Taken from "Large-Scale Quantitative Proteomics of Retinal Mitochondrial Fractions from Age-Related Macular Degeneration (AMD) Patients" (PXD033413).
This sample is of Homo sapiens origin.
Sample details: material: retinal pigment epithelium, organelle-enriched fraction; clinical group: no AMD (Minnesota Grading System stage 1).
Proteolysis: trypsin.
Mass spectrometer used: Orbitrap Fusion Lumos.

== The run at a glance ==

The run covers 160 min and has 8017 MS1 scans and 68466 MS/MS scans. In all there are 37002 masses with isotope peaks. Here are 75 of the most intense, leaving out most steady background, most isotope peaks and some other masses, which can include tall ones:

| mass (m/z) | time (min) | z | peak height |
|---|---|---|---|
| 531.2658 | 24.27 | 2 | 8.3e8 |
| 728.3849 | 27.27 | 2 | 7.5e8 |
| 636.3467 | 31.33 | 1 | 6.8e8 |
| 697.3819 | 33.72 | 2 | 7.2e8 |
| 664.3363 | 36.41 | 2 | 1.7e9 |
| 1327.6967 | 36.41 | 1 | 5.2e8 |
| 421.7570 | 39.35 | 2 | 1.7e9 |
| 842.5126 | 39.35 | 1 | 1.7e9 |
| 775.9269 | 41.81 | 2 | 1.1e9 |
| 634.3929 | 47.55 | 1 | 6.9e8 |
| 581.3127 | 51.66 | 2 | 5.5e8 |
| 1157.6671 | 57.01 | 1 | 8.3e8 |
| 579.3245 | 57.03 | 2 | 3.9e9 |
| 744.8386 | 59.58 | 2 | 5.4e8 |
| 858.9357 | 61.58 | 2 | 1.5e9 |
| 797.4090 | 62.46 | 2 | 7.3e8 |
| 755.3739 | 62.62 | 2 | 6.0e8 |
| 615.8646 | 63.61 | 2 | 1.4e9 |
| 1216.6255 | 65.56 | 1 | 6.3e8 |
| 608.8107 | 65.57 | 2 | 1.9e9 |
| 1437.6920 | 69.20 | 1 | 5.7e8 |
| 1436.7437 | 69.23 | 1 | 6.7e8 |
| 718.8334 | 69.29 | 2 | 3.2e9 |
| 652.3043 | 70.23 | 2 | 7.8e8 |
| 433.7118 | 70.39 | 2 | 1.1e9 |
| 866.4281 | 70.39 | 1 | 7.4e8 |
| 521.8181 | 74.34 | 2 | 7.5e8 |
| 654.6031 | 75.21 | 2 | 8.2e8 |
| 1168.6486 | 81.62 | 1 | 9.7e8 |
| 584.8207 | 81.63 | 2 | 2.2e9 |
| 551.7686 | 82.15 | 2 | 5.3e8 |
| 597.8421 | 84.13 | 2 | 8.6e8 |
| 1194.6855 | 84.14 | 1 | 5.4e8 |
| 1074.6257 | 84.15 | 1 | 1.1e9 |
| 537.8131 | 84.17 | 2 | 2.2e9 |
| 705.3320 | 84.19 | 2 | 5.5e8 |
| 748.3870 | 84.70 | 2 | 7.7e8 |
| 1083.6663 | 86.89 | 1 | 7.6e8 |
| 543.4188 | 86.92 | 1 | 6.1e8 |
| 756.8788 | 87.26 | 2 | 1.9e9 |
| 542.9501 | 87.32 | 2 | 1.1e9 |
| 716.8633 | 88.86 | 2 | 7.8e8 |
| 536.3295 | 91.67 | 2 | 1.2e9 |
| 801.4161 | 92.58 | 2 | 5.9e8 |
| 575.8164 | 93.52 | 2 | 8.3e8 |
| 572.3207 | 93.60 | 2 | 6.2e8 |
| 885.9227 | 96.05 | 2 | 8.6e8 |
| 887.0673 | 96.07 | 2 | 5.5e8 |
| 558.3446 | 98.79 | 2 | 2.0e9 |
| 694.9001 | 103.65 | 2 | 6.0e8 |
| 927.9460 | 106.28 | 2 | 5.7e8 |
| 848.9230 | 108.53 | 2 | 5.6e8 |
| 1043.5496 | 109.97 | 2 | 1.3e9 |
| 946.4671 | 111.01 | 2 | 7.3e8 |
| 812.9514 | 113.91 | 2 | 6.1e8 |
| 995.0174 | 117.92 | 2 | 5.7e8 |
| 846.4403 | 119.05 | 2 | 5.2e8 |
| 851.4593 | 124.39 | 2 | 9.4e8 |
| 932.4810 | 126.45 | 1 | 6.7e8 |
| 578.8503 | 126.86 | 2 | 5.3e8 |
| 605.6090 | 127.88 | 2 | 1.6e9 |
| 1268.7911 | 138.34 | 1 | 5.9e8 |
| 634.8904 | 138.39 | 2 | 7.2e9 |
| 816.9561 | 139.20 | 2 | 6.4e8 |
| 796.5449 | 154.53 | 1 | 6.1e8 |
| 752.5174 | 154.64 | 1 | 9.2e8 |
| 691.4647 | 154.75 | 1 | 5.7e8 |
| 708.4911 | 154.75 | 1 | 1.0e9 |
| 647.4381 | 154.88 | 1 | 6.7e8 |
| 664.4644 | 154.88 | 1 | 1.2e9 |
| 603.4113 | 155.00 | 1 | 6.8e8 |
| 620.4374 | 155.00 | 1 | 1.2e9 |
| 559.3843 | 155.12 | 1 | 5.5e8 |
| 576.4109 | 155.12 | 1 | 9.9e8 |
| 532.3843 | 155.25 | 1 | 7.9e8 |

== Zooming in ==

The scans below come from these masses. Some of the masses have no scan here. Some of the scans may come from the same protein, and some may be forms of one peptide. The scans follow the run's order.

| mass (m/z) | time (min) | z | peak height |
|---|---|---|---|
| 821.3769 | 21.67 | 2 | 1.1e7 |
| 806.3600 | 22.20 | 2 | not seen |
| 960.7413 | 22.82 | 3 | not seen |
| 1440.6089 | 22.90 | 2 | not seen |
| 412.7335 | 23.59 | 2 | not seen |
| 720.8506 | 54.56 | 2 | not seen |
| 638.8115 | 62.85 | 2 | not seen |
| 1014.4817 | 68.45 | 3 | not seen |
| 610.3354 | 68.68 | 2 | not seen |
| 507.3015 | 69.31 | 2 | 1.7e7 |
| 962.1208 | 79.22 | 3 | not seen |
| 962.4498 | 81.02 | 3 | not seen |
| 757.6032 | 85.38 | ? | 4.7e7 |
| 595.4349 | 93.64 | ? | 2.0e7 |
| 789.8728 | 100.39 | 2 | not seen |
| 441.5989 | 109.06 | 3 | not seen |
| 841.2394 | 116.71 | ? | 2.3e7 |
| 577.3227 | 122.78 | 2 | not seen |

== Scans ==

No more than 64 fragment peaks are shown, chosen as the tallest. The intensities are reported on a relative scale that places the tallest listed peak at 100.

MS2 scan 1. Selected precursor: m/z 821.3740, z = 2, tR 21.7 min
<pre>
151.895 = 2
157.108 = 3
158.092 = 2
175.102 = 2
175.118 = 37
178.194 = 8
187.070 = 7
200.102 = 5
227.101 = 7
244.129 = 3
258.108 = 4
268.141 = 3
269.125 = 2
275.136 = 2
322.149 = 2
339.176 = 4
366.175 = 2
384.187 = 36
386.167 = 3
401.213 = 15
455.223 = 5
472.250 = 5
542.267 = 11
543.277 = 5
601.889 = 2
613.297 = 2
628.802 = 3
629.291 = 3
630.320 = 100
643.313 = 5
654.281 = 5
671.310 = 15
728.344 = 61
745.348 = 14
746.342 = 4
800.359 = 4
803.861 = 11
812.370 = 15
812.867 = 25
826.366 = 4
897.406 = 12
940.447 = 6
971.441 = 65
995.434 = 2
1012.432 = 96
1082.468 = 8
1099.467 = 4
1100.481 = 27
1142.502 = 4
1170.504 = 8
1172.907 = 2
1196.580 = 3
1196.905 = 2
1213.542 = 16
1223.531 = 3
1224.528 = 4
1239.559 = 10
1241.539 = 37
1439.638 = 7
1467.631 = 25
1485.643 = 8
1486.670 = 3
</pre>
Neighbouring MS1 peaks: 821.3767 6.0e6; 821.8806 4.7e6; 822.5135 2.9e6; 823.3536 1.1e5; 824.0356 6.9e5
Peptide matches:
- GEAQREPEDSAAPER: high
Interpreted peaks: 175.118: y1 | 401.213: y3 | 472.250: y4 | 630.320: y6 | 745.348: y7 | 971.441: y9 | 1100.481: y10 | 628.802: y11++ | 728.344: y13++ | 187.070: b2 | 258.108: b3 | 386.167: b4 | 542.267: b5 | 671.310: b6 | 897.406: b8 | 1012.432: b9 | 1099.467: b10 | 1170.504: b11 | 1241.539: b12 | 1467.631: b14 | 157.108: y1-H2O | 158.092: y1-NH3 | 384.187: y3-NH3 | 455.223: y4-NH3 | 613.297: y6-NH3 | 1082.468: y10-H2O | 1239.559: y11-NH3 | 654.281: b6-NH3 | 1223.531: b12-H2O | 643.313: a6 | 1142.502: a11 | 1213.542: a12 | 1439.638: a14 | 812.370: prec-H2O++ | 812.867: prec-NH3++ | 200.102: int AQ | 227.101: int EP | 1224.528: b12-H2O isotope

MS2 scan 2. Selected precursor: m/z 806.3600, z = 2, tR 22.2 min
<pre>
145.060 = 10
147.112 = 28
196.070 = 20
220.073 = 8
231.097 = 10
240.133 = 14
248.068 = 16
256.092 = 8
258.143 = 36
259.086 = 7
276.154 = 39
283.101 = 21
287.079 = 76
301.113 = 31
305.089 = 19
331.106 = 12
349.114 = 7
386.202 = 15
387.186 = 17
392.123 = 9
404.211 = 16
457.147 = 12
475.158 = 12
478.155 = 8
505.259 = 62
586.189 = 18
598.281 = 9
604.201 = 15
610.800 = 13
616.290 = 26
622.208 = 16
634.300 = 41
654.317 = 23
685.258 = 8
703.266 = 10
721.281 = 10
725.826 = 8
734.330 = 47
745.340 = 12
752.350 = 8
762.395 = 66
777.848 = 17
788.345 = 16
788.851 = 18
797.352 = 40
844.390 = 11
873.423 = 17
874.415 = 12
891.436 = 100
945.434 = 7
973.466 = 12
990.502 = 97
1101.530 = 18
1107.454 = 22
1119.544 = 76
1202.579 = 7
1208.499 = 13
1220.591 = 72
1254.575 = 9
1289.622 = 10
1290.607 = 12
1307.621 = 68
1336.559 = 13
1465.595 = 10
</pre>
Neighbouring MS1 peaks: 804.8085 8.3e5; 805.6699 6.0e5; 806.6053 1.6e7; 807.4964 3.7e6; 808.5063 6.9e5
Peptide matches:
- GSC(cam)STEVEKETQEK: high
Interpreted peaks: 147.112: y1 | 276.154: y2 | 404.211: y3 | 505.259: y4 | 634.300: y5 | 762.395: y6 | 891.436: y7 | 990.502: y8 | 1119.544: y9 | 1220.591: y10 | 610.800: y10++ | 1307.621: y11 | 654.317: y11++ | 734.330: y12++ | 777.848: y13++ | 145.060: b2 | 305.089: b3 | 392.123: b4 | 622.208: b6 | 721.281: b7 | 1107.454: b10 | 1208.499: b11 | 1336.559: b12 | 1465.595: b13 | 258.143: y2-H2O | 386.202: y3-H2O | 387.186: y3-NH3 | 616.290: y5-H2O | 873.423: y7-H2O | 874.415: y7-NH3 | 1101.530: y9-H2O | 1202.579: y10-H2O | 1289.622: y11-H2O | 1290.607: y11-NH3 | 287.079: b3-H2O | 475.158: b5-H2O | 604.201: b6-H2O | 703.266: b7-H2O | 797.352: prec-H2O++ | 220.073: int SC(cam)-CO | 231.097: int TE | 248.068: int SC(cam) | 331.106: int C(cam)ST-H2O | 349.114: int C(cam)ST | 478.155: int C(cam)STE

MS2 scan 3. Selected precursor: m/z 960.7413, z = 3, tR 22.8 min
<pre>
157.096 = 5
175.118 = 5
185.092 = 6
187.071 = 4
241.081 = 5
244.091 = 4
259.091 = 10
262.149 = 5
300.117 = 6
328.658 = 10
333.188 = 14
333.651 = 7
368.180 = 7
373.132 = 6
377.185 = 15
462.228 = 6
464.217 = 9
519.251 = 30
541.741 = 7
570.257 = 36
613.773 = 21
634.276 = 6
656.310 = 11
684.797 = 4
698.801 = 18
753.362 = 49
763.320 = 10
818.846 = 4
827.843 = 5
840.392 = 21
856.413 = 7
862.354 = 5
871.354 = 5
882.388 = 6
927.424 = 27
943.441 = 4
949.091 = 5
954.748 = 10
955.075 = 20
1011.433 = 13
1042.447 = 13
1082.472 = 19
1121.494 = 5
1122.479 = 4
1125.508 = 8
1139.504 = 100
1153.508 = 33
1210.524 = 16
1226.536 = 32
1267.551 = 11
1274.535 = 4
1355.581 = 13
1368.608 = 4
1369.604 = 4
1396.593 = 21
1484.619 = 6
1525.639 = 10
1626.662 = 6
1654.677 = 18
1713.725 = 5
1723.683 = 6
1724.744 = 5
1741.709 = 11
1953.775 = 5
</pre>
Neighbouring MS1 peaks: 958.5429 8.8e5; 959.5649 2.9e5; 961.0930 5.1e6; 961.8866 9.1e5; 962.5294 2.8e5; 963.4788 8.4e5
Peptide matches:
- SPEGPREEEAAGGEEESPDSSPHGEASR: high
Interpreted peaks: 175.118: y1 | 262.149: y2 | 333.188: y3 | 462.228: y4 | 519.251: y5 | 656.310: y6 | 328.658: y6++ | 840.392: y8 | 927.424: y9 | 464.217: y9++ | 1042.447: y10 | 1139.504: y11 | 570.257: y11++ | 1226.536: y12 | 613.773: y12++ | 1355.581: y13 | 1484.619: y14 | 185.092: b2 | 882.388: b8 | 1011.433: b9 | 1082.472: b10 | 541.741: b10++ | 1153.508: b11 | 1210.524: b12 | 1267.551: b13 | 634.276: b13++ | 1396.593: b14 | 698.801: b14++ | 1525.639: b15 | 763.320: b15++ | 1654.677: b16 | 827.843: b16++ | 1741.709: b17 | 871.354: b17++ | 1953.775: b19 | 1121.494: y11-H2O | 1122.479: y11-NH3 | 818.846: b16-H2O++ | 1723.683: b17-H2O | 862.354: b17-H2O++ | 157.096: a2 | 1125.508: a11 | 1713.725: a17 | 954.748: prec-H2O+++ | 955.075: prec-NH3+++ | 187.071: int EG | 241.081: int EE-H2O | 244.091: int GGE | 259.091: int EE | 300.117: int SPD | 373.132: int GGEE

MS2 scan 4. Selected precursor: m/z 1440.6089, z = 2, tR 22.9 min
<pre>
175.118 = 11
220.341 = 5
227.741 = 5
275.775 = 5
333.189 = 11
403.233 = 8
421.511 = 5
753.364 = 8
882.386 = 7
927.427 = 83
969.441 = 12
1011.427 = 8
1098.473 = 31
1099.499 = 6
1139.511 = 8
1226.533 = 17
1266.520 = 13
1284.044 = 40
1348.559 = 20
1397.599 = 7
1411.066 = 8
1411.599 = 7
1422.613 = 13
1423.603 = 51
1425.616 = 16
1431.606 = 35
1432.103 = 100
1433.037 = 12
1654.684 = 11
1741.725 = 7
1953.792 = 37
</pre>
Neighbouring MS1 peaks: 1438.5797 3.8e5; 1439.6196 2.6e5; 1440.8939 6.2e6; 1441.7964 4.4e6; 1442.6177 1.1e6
The same neutral mass as scan 3, in a different charge state and at about the same time. Shared peaks include scan 3's b16, b17, b19, y1, y3, y9, y11 and y12.
Peptide matches:
- SPEGPREEEAAGGEEESPDSSPHGEASR: fairly high
Interpreted peaks: 175.118: y1 | 333.189: y3 | 927.427: y9 | 1139.511: y11 | 1226.533: y12 | 1284.044: y25++ | 1348.559: y26++ | 753.364: b7 | 882.386: b8 | 1011.427: b9 | 1654.684: b16 | 1741.725: b17 | 1953.792: b19 | 1431.606: prec-H2O++ | 1432.103: prec-NH3++

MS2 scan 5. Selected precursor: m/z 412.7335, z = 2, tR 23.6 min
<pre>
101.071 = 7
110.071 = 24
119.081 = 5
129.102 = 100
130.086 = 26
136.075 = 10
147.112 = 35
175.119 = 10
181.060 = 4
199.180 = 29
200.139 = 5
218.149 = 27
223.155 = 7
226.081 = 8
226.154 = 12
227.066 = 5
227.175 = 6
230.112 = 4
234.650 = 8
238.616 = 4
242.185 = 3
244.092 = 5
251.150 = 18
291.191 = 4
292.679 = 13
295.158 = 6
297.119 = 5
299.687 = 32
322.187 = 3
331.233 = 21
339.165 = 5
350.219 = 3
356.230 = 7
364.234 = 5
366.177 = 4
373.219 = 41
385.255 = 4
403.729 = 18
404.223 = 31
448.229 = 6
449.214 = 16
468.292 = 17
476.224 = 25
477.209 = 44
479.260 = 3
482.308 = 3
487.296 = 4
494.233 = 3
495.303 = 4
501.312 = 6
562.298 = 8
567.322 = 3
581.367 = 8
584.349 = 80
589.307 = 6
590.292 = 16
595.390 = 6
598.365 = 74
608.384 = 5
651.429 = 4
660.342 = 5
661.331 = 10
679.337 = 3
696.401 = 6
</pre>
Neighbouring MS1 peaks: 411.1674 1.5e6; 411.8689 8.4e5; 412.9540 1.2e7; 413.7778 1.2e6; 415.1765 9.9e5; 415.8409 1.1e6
Peptide matches:
- QDIHLAK: high
Interpreted peaks: 147.112: y1 | 218.149: y2 | 331.233: y3 | 468.292: y4 | 234.650: y4++ | 291.191: y5++ | 696.401: y6 | 244.092: b2 | 494.233: b4 | 129.102: y1-H2O | 130.086: y1-NH3 | 200.139: y2-H2O | 226.081: b2-H2O | 227.066: b2-NH3 | 339.165: b3-H2O | 476.224: b4-H2O | 477.209: b4-NH3 | 238.616: b4-H2O++ | 589.307: b5-H2O | 590.292: b5-NH3 | 295.158: b5-H2O++ | 660.342: b6-H2O | 661.331: b6-NH3 | 101.071: a1 | 403.729: prec-H2O++ | 404.223: prec-NH3++ | 223.155: int IH-CO | 251.150: int IH | 322.187: int HLA | 364.234: int IHL | 366.177: int DIH | 479.260: int DIHL | 110.071: immonium H

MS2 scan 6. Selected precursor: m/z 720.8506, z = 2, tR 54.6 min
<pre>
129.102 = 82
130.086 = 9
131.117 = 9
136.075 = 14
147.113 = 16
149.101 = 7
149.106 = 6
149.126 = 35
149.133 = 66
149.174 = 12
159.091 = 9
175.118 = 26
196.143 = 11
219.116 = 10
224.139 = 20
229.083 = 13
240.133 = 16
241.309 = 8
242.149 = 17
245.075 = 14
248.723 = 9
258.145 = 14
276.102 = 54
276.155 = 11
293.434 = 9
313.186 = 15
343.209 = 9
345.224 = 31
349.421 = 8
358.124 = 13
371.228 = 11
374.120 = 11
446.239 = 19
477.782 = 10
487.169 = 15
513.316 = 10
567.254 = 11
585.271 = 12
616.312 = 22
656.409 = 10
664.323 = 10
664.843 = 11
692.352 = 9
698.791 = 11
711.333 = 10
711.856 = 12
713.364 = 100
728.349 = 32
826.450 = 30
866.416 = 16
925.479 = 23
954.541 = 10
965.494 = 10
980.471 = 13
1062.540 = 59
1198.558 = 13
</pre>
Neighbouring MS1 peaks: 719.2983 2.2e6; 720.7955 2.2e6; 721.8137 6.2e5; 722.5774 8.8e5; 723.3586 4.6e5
Peptide matches:
- (ac)-ADEEKLPPGWEK: high
Interpreted peaks: 147.113: y1 | 276.155: y2 | 616.312: y5 | 713.364: y6 | 826.450: y7 | 954.541: y8 | 477.782: y8++ | 664.323: y11++ | 229.083: b2 | 358.124: b3 | 487.169: b4 | 728.349: b6 | 129.102: y1-H2O | 130.086: y1-NH3 | 258.145: y2-H2O | 711.333: b6-NH3 | 711.856: prec-H2O++ | 371.228: int EKL | 374.120: int DEE | 567.254: int PPGWE | 159.091: immonium W
Looks chimeric with: SYKPVFWSPSSR [z=2] - 175.118: y1 | 446.239: y4 | 866.416: y7 | 965.494: y8 | 1062.540: y9

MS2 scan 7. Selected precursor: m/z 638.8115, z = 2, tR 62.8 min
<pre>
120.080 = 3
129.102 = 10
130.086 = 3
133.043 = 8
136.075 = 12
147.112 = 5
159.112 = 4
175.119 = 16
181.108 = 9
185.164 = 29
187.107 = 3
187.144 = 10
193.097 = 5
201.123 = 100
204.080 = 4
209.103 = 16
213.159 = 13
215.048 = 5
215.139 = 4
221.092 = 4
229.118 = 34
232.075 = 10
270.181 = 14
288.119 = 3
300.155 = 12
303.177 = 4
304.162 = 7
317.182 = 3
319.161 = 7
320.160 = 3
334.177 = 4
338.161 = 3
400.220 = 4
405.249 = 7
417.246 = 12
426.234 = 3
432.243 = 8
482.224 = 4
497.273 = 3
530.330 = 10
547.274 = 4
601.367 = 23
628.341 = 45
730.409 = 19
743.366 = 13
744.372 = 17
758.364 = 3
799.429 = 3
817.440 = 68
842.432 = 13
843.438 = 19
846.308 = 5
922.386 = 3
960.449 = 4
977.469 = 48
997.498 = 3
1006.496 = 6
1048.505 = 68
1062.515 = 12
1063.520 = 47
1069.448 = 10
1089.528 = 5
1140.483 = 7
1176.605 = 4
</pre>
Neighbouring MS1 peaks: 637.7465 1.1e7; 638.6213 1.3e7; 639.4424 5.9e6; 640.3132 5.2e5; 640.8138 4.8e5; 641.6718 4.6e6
Peptide matches:
- DIAC(cam)SEALLER: high
Interpreted peaks: 175.119: y1 | 304.162: y2 | 417.246: y3 | 530.330: y4 | 601.367: y5 | 730.409: y6 | 817.440: y7 | 977.469: y8 | 1048.505: y9 | 229.118: b2 | 300.155: b3 | 400.220: y3-NH3 | 799.429: y7-H2O | 960.449: y8-NH3 | 201.123: a2 | 204.080: int AC(cam)-CO | 232.075: int AC(cam) | 288.119: int SEA | 133.043: immonium C(cam)
Looks chimeric with: VLGYVDPVEAGR [z=2] - 213.159: b2 | 270.181: b3 | 303.177: y3 | 628.341: y6 | 743.366: y7 | 842.432: y8 | 1062.515: y10

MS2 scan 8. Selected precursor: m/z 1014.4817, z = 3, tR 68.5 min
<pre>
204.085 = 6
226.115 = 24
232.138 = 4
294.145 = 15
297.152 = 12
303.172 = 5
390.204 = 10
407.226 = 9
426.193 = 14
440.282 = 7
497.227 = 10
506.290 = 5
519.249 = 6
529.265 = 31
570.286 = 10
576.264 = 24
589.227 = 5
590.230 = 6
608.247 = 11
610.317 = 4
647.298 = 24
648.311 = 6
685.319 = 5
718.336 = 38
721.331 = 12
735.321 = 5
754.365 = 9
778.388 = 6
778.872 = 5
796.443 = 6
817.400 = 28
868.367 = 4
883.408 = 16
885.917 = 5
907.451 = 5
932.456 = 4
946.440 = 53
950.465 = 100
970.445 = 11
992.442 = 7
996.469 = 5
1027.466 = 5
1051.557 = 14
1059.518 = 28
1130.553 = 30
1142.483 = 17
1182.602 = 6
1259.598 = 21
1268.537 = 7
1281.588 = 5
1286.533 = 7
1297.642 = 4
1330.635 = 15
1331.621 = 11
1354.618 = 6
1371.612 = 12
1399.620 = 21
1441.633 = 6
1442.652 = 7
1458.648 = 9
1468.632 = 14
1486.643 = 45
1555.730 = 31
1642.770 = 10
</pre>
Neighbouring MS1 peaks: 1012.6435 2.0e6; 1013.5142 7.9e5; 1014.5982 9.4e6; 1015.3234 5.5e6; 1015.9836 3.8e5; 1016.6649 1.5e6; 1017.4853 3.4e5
Peptide matches:
- RVSGEPQQ(deam)SGDGSLSPQAEAIEVAAGESAGR: fairly high
- RVSGEPQ(deam)QSGDGSLSPQAEAIEVAAGESAGR: very low
Localization is not certain.
Interpreted peaks for the leading candidate: 232.138: y2 | 303.172: y3 | 390.204: y4 | 519.249: y5 | 576.264: y6 | 647.298: y7 | 718.336: y8 | 817.400: y9 | 946.440: y10 | 1059.518: y11 | 1130.553: y12 | 1259.598: y13 | 1330.635: y14 | 1555.730: y16 | 778.388: y16++ | 1642.770: y17 | 950.465: y20++ | 529.265: b5 | 754.365: b7 | 970.445: b9 | 1027.466: b10 | 1142.483: b11 | 1286.533: b13 | 1399.620: b14 | 1486.643: b15 | 721.331: y15-NH3++ | 1268.537: b13-H2O | 1468.632: b15-H2O | 735.321: b15-NH3++ | 883.408: b18-NH3++ | 297.152: int PQA | 426.193: int PQAE | 497.227: int PQAEA

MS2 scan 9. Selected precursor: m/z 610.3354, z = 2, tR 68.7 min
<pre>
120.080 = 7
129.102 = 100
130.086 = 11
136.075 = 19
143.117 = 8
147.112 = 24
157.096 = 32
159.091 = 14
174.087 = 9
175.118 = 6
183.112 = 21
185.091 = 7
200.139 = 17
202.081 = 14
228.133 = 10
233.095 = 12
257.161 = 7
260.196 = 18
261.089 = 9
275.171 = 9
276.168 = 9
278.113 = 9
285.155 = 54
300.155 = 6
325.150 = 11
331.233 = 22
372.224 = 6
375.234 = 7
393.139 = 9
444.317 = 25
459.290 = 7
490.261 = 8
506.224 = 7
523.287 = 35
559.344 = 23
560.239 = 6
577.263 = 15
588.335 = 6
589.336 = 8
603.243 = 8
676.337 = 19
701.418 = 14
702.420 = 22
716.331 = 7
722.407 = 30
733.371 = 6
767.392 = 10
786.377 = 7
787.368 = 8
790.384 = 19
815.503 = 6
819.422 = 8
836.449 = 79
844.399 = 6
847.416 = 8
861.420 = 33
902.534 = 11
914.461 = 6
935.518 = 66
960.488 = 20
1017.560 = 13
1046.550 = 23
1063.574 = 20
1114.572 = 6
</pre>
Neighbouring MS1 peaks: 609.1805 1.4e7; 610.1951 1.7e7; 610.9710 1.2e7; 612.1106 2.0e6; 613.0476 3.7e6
Peptide matches:
- GVQVNYDLALK: high
Interpreted peaks: 147.112: y1 | 260.196: y2 | 331.233: y3 | 444.317: y4 | 559.344: y5 | 722.407: y6 | 836.449: y7 | 935.518: y8 | 1063.574: y9 | 157.096: b2 | 285.155: b3 | 130.086: y1-NH3 | 819.422: y7-NH3 | 1046.550: y9-NH3 | 523.287: y9-H2O++ | 129.102: a2 | 257.161: a3 | 200.139: int VQ-CO | 228.133: int VQ | 278.113: int NY | 300.155: int DLA | 393.139: int NYD | 506.224: int NYDL | 136.075: immonium Y

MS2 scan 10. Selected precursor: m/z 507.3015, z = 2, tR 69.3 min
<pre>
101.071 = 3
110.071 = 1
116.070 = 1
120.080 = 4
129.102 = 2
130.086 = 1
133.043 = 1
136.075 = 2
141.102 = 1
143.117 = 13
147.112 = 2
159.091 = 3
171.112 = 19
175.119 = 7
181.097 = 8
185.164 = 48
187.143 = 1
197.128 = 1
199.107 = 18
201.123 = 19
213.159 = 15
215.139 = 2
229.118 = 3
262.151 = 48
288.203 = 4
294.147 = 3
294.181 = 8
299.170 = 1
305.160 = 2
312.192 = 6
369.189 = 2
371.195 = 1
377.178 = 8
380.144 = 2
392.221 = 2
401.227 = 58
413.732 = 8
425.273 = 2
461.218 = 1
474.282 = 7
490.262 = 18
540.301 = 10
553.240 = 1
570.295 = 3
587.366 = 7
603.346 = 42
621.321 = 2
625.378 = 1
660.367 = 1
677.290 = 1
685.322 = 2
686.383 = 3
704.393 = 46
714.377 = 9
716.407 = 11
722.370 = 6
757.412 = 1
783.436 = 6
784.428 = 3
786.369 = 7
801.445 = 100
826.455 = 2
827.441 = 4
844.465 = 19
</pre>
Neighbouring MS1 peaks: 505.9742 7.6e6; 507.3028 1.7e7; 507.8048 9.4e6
Peptide matches:
- VLPTLLDSR: high
Interpreted peaks: 175.119: y1 | 262.151: y2 | 377.178: y3 | 490.262: y4 | 603.346: y5 | 704.393: y6 | 801.445: y7 | 401.227: y7++ | 213.159: b2 | 686.383: y6-H2O | 783.436: y7-H2O | 392.221: y7-H2O++ | 185.164: a2 | 171.112: int PT-CO | 181.097: int PT-H2O | 187.143: int TL-CO | 197.128: int TL-H2O | 199.107: int PT | 201.123: int LD-CO | 215.139: int TL | 229.118: int LD | 294.181: int LPT-H2O | 312.192: int LPT | 425.273: int LPTL | 540.301: int PTLLD

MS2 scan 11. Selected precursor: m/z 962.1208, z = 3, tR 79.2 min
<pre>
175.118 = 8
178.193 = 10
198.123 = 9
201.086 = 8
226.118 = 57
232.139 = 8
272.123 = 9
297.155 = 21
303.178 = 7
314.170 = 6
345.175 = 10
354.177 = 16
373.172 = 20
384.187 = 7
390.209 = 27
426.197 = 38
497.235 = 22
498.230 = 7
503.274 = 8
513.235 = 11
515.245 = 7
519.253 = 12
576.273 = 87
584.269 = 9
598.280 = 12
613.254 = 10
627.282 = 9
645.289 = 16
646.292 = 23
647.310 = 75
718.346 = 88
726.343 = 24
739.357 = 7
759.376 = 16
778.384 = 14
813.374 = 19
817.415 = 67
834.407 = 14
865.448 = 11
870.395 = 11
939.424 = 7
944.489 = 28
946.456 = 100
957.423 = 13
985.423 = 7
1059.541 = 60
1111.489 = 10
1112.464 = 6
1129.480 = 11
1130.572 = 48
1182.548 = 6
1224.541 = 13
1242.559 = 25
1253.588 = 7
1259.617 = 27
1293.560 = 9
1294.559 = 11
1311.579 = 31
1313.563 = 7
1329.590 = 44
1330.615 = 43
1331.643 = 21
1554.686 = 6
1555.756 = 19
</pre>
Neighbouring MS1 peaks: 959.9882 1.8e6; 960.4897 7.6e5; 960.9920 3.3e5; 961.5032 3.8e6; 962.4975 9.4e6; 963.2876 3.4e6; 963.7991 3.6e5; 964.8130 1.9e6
Relative to scan 8, the neutral mass is about 157.08 Da lighter. The peaks in common include that scan's y8, y9, y10, y11, y12, y13, y16 and y16++. Shifted by that mass: scan 8's b9 to 813.374 (b8 here), b10 to 870.395 (b9 here), b14 to 1242.559 (b13 here).
Peptide matches:
- VSGEPQQSGDGSLSPQAEAIEVAAGESAGR: high
Interpreted peaks: 175.118: y1 | 232.139: y2 | 303.178: y3 | 390.209: y4 | 519.253: y5 | 576.273: y6 | 647.310: y7 | 718.346: y8 | 817.415: y9 | 946.456: y10 | 1059.541: y11 | 1130.572: y12 | 1259.617: y13 | 1555.756: y16 | 778.384: y16++ | 373.172: b4 | 598.280: b6 | 726.343: b7 | 813.374: b8 | 870.395: b9 | 985.423: b10 | 1129.480: b12 | 1242.559: b13 | 1329.590: b14 | 1554.686: b16 | 226.118: b3-H2O | 1224.541: b13-H2O | 1311.579: b14-H2O | 345.175: a4 | 957.423: a10 | 201.086: int AE | 272.123: int AEA | 297.155: int PQA | 314.170: int EAI | 354.177: int PQQ | 384.187: int SPQA | 426.197: int PQAE | 497.235: int PQAEA | 498.230: int PQQSG | 613.254: int PQQSGD

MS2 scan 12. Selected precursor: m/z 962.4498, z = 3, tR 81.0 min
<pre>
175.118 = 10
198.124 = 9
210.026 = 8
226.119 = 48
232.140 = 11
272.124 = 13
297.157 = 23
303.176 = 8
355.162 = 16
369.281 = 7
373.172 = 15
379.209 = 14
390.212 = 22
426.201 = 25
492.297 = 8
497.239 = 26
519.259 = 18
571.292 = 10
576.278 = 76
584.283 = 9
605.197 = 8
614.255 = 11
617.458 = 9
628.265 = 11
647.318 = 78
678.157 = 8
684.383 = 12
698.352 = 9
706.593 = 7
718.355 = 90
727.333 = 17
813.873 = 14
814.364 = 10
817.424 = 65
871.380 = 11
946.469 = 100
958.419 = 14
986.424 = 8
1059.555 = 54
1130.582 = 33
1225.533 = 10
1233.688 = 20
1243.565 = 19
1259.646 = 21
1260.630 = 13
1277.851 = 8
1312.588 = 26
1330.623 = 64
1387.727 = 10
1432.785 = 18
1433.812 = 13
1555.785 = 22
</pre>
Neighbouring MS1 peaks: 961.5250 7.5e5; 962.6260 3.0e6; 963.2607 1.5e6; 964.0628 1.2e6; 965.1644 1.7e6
Relative to scan 11, this peptide measures about 0.99 Da heavier. The peaks in common include scan 11's y6, y7, y8, y9, y10, y11, y12 and y16. Shifted by that mass: that scan's b7 to 727.333, b8 to 814.364, b9 to 871.380, b10 to 986.424, b13 to 1243.565.
Peptide matches:
- VSGEPQQ(deam)SGDGSLSPQAEAIEVAAGESAGR: low
- VSGEPQ(deam)QSGDGSLSPQAEAIEVAAGESAGR: low
Localization is not certain.
Interpreted peaks for the leading candidate: 175.118: y1 | 232.140: y2 | 303.176: y3 | 390.212: y4 | 519.259: y5 | 576.278: y6 | 647.318: y7 | 718.355: y8 | 817.424: y9 | 946.469: y10 | 1059.555: y11 | 1130.582: y12 | 1259.646: y13 | 1555.785: y16 | 373.172: b4 | 727.333: b7 | 814.364: b8 | 871.380: b9 | 986.424: b10 | 1243.565: b13 | 226.119: b3-H2O | 355.162: b4-H2O | 1225.533: b13-H2O | 1312.588: b14-H2O | 958.419: a10 | 272.124: int AEA | 297.157: int PQA | 426.201: int PQAE | 497.239: int PQAEA

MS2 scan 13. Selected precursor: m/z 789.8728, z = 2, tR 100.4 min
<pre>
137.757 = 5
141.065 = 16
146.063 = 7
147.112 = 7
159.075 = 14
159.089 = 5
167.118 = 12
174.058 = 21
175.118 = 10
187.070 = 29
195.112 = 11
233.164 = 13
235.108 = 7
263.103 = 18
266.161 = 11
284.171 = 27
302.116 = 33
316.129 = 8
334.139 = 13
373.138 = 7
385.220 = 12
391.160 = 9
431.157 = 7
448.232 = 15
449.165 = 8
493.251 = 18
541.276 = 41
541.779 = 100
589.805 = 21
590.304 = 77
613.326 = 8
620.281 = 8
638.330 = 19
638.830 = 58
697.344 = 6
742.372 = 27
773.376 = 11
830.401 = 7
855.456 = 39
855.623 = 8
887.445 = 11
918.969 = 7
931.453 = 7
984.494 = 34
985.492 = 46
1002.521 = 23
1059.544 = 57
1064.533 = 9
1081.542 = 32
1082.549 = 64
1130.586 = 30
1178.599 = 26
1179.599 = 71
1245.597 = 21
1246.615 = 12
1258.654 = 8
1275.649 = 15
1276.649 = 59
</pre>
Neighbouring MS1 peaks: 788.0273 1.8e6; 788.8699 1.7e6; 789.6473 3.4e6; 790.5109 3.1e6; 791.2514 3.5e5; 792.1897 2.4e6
Peptide matches:
- GEFDAGFIEDLTHK: high
Interpreted peaks: 147.112: y1 | 284.171: y2 | 385.220: y3 | 613.326: y5 | 742.372: y6 | 855.456: y7 | 1002.521: y8 | 1059.544: y9 | 1130.586: y10 | 1245.597: y11 | 187.070: b2 | 334.139: b3 | 449.165: b4 | 266.161: y2-H2O | 985.492: y8-NH3 | 493.251: y8-NH3++ | 316.129: b3-H2O | 431.157: b4-H2O | 159.075: a2 | 391.160: int FDAG

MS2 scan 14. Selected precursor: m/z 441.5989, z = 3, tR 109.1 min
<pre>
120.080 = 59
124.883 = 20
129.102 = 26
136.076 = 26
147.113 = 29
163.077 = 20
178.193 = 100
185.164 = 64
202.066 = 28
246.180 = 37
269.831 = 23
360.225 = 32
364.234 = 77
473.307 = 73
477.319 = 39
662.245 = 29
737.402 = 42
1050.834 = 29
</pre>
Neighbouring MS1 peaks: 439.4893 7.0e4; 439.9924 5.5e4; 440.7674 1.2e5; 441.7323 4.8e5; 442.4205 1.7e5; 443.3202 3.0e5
Peptide matches:
- LLHLMEILNVK: high
Interpreted peaks: 147.113: y1 | 246.180: y2 | 360.225: y3 | 473.307: y4 | 364.234: b3 | 477.319: b4 | 737.402: b6 | 129.102: y1-H2O

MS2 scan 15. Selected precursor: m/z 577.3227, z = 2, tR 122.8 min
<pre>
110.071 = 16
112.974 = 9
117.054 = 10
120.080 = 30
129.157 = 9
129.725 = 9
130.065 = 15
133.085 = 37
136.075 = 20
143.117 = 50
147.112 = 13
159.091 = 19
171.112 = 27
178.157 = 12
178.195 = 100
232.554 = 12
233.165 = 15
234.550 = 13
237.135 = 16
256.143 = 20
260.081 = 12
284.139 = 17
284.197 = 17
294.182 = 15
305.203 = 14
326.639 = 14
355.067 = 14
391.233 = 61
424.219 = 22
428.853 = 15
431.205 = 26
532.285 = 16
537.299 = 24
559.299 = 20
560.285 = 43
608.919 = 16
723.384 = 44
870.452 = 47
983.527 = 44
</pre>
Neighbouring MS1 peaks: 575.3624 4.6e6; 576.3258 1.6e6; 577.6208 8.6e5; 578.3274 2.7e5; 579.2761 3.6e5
Peptide matches:
- AVLFWLNYK: high
Interpreted peaks: 147.112: y1 | 424.219: y3 | 537.299: y4 | 723.384: y5 | 870.452: y6 | 983.527: y7 | 171.112: b2 | 284.197: b3 | 143.117: a2 | 120.080: immonium F | 136.075: immonium Y | 159.091: immonium W

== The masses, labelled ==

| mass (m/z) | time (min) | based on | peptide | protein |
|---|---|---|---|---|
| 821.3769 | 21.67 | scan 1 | GEAQREPEDSAAPER | CLIC6 |
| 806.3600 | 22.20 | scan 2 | GSC(cam)STEVEKETQEK | ATP6V1G1 |
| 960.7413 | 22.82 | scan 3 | SPEGPREEEAAGGEEESPDSSPHGEASR | CLIC6 |
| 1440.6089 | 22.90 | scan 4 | SPEGPREEEAAGGEEESPDSSPHGEASR | CLIC6 |
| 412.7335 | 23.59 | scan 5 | QDIHLAK | SEL1L |
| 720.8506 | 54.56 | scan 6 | (ac)-ADEEKLPPGWEK | PIN1 (or a close relative) |
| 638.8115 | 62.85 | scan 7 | DIAC(cam)SEALLER | ABCA4 |
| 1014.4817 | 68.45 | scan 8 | RVSGEPQQ(deam)SGDGSLSPQAEAIEVAAGESAGR (site uncertain) | CLIC6 |
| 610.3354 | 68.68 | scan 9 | GVQVNYDLALK | SEL1L |
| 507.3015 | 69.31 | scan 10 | VLPTLLDSR | ABCA4 |
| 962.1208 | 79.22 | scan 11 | VSGEPQQSGDGSLSPQAEAIEVAAGESAGR | CLIC6 |
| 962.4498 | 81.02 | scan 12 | VSGEPQQ(deam)SGDGSLSPQAEAIEVAAGESAGR (site uncertain) | CLIC6 |
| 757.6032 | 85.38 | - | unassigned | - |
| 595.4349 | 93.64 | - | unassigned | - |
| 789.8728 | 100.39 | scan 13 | GEFDAGFIEDLTHK | CCDC61 |
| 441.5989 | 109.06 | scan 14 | LLHLMEILNVK | IMPACT |
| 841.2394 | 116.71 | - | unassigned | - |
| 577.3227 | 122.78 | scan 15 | AVLFWLNYK | BLTP1 |

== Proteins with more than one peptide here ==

- Scans 1, 3, 4, 8, 11 and 12: 4 peptides of Chloride intracellular channel protein 6 (CLIC6, Q96NY7). These scans cover residues 123-137, 291-321 and 377-404 of its 704 residues.
- Scans 5 and 9: 2 peptides of Protein sel-1 homolog 1 (SEL1L, Q9UBV2). These scans cover residues 462-472 and 682-688 of its 794 residues.
- Scans 7 and 10: 2 peptides of Retinal-specific phospholipid-transporting ATPase ABCA4 (ABCA4, P78363). These scans cover residues 202-212 and 256-264 of its 2273 residues.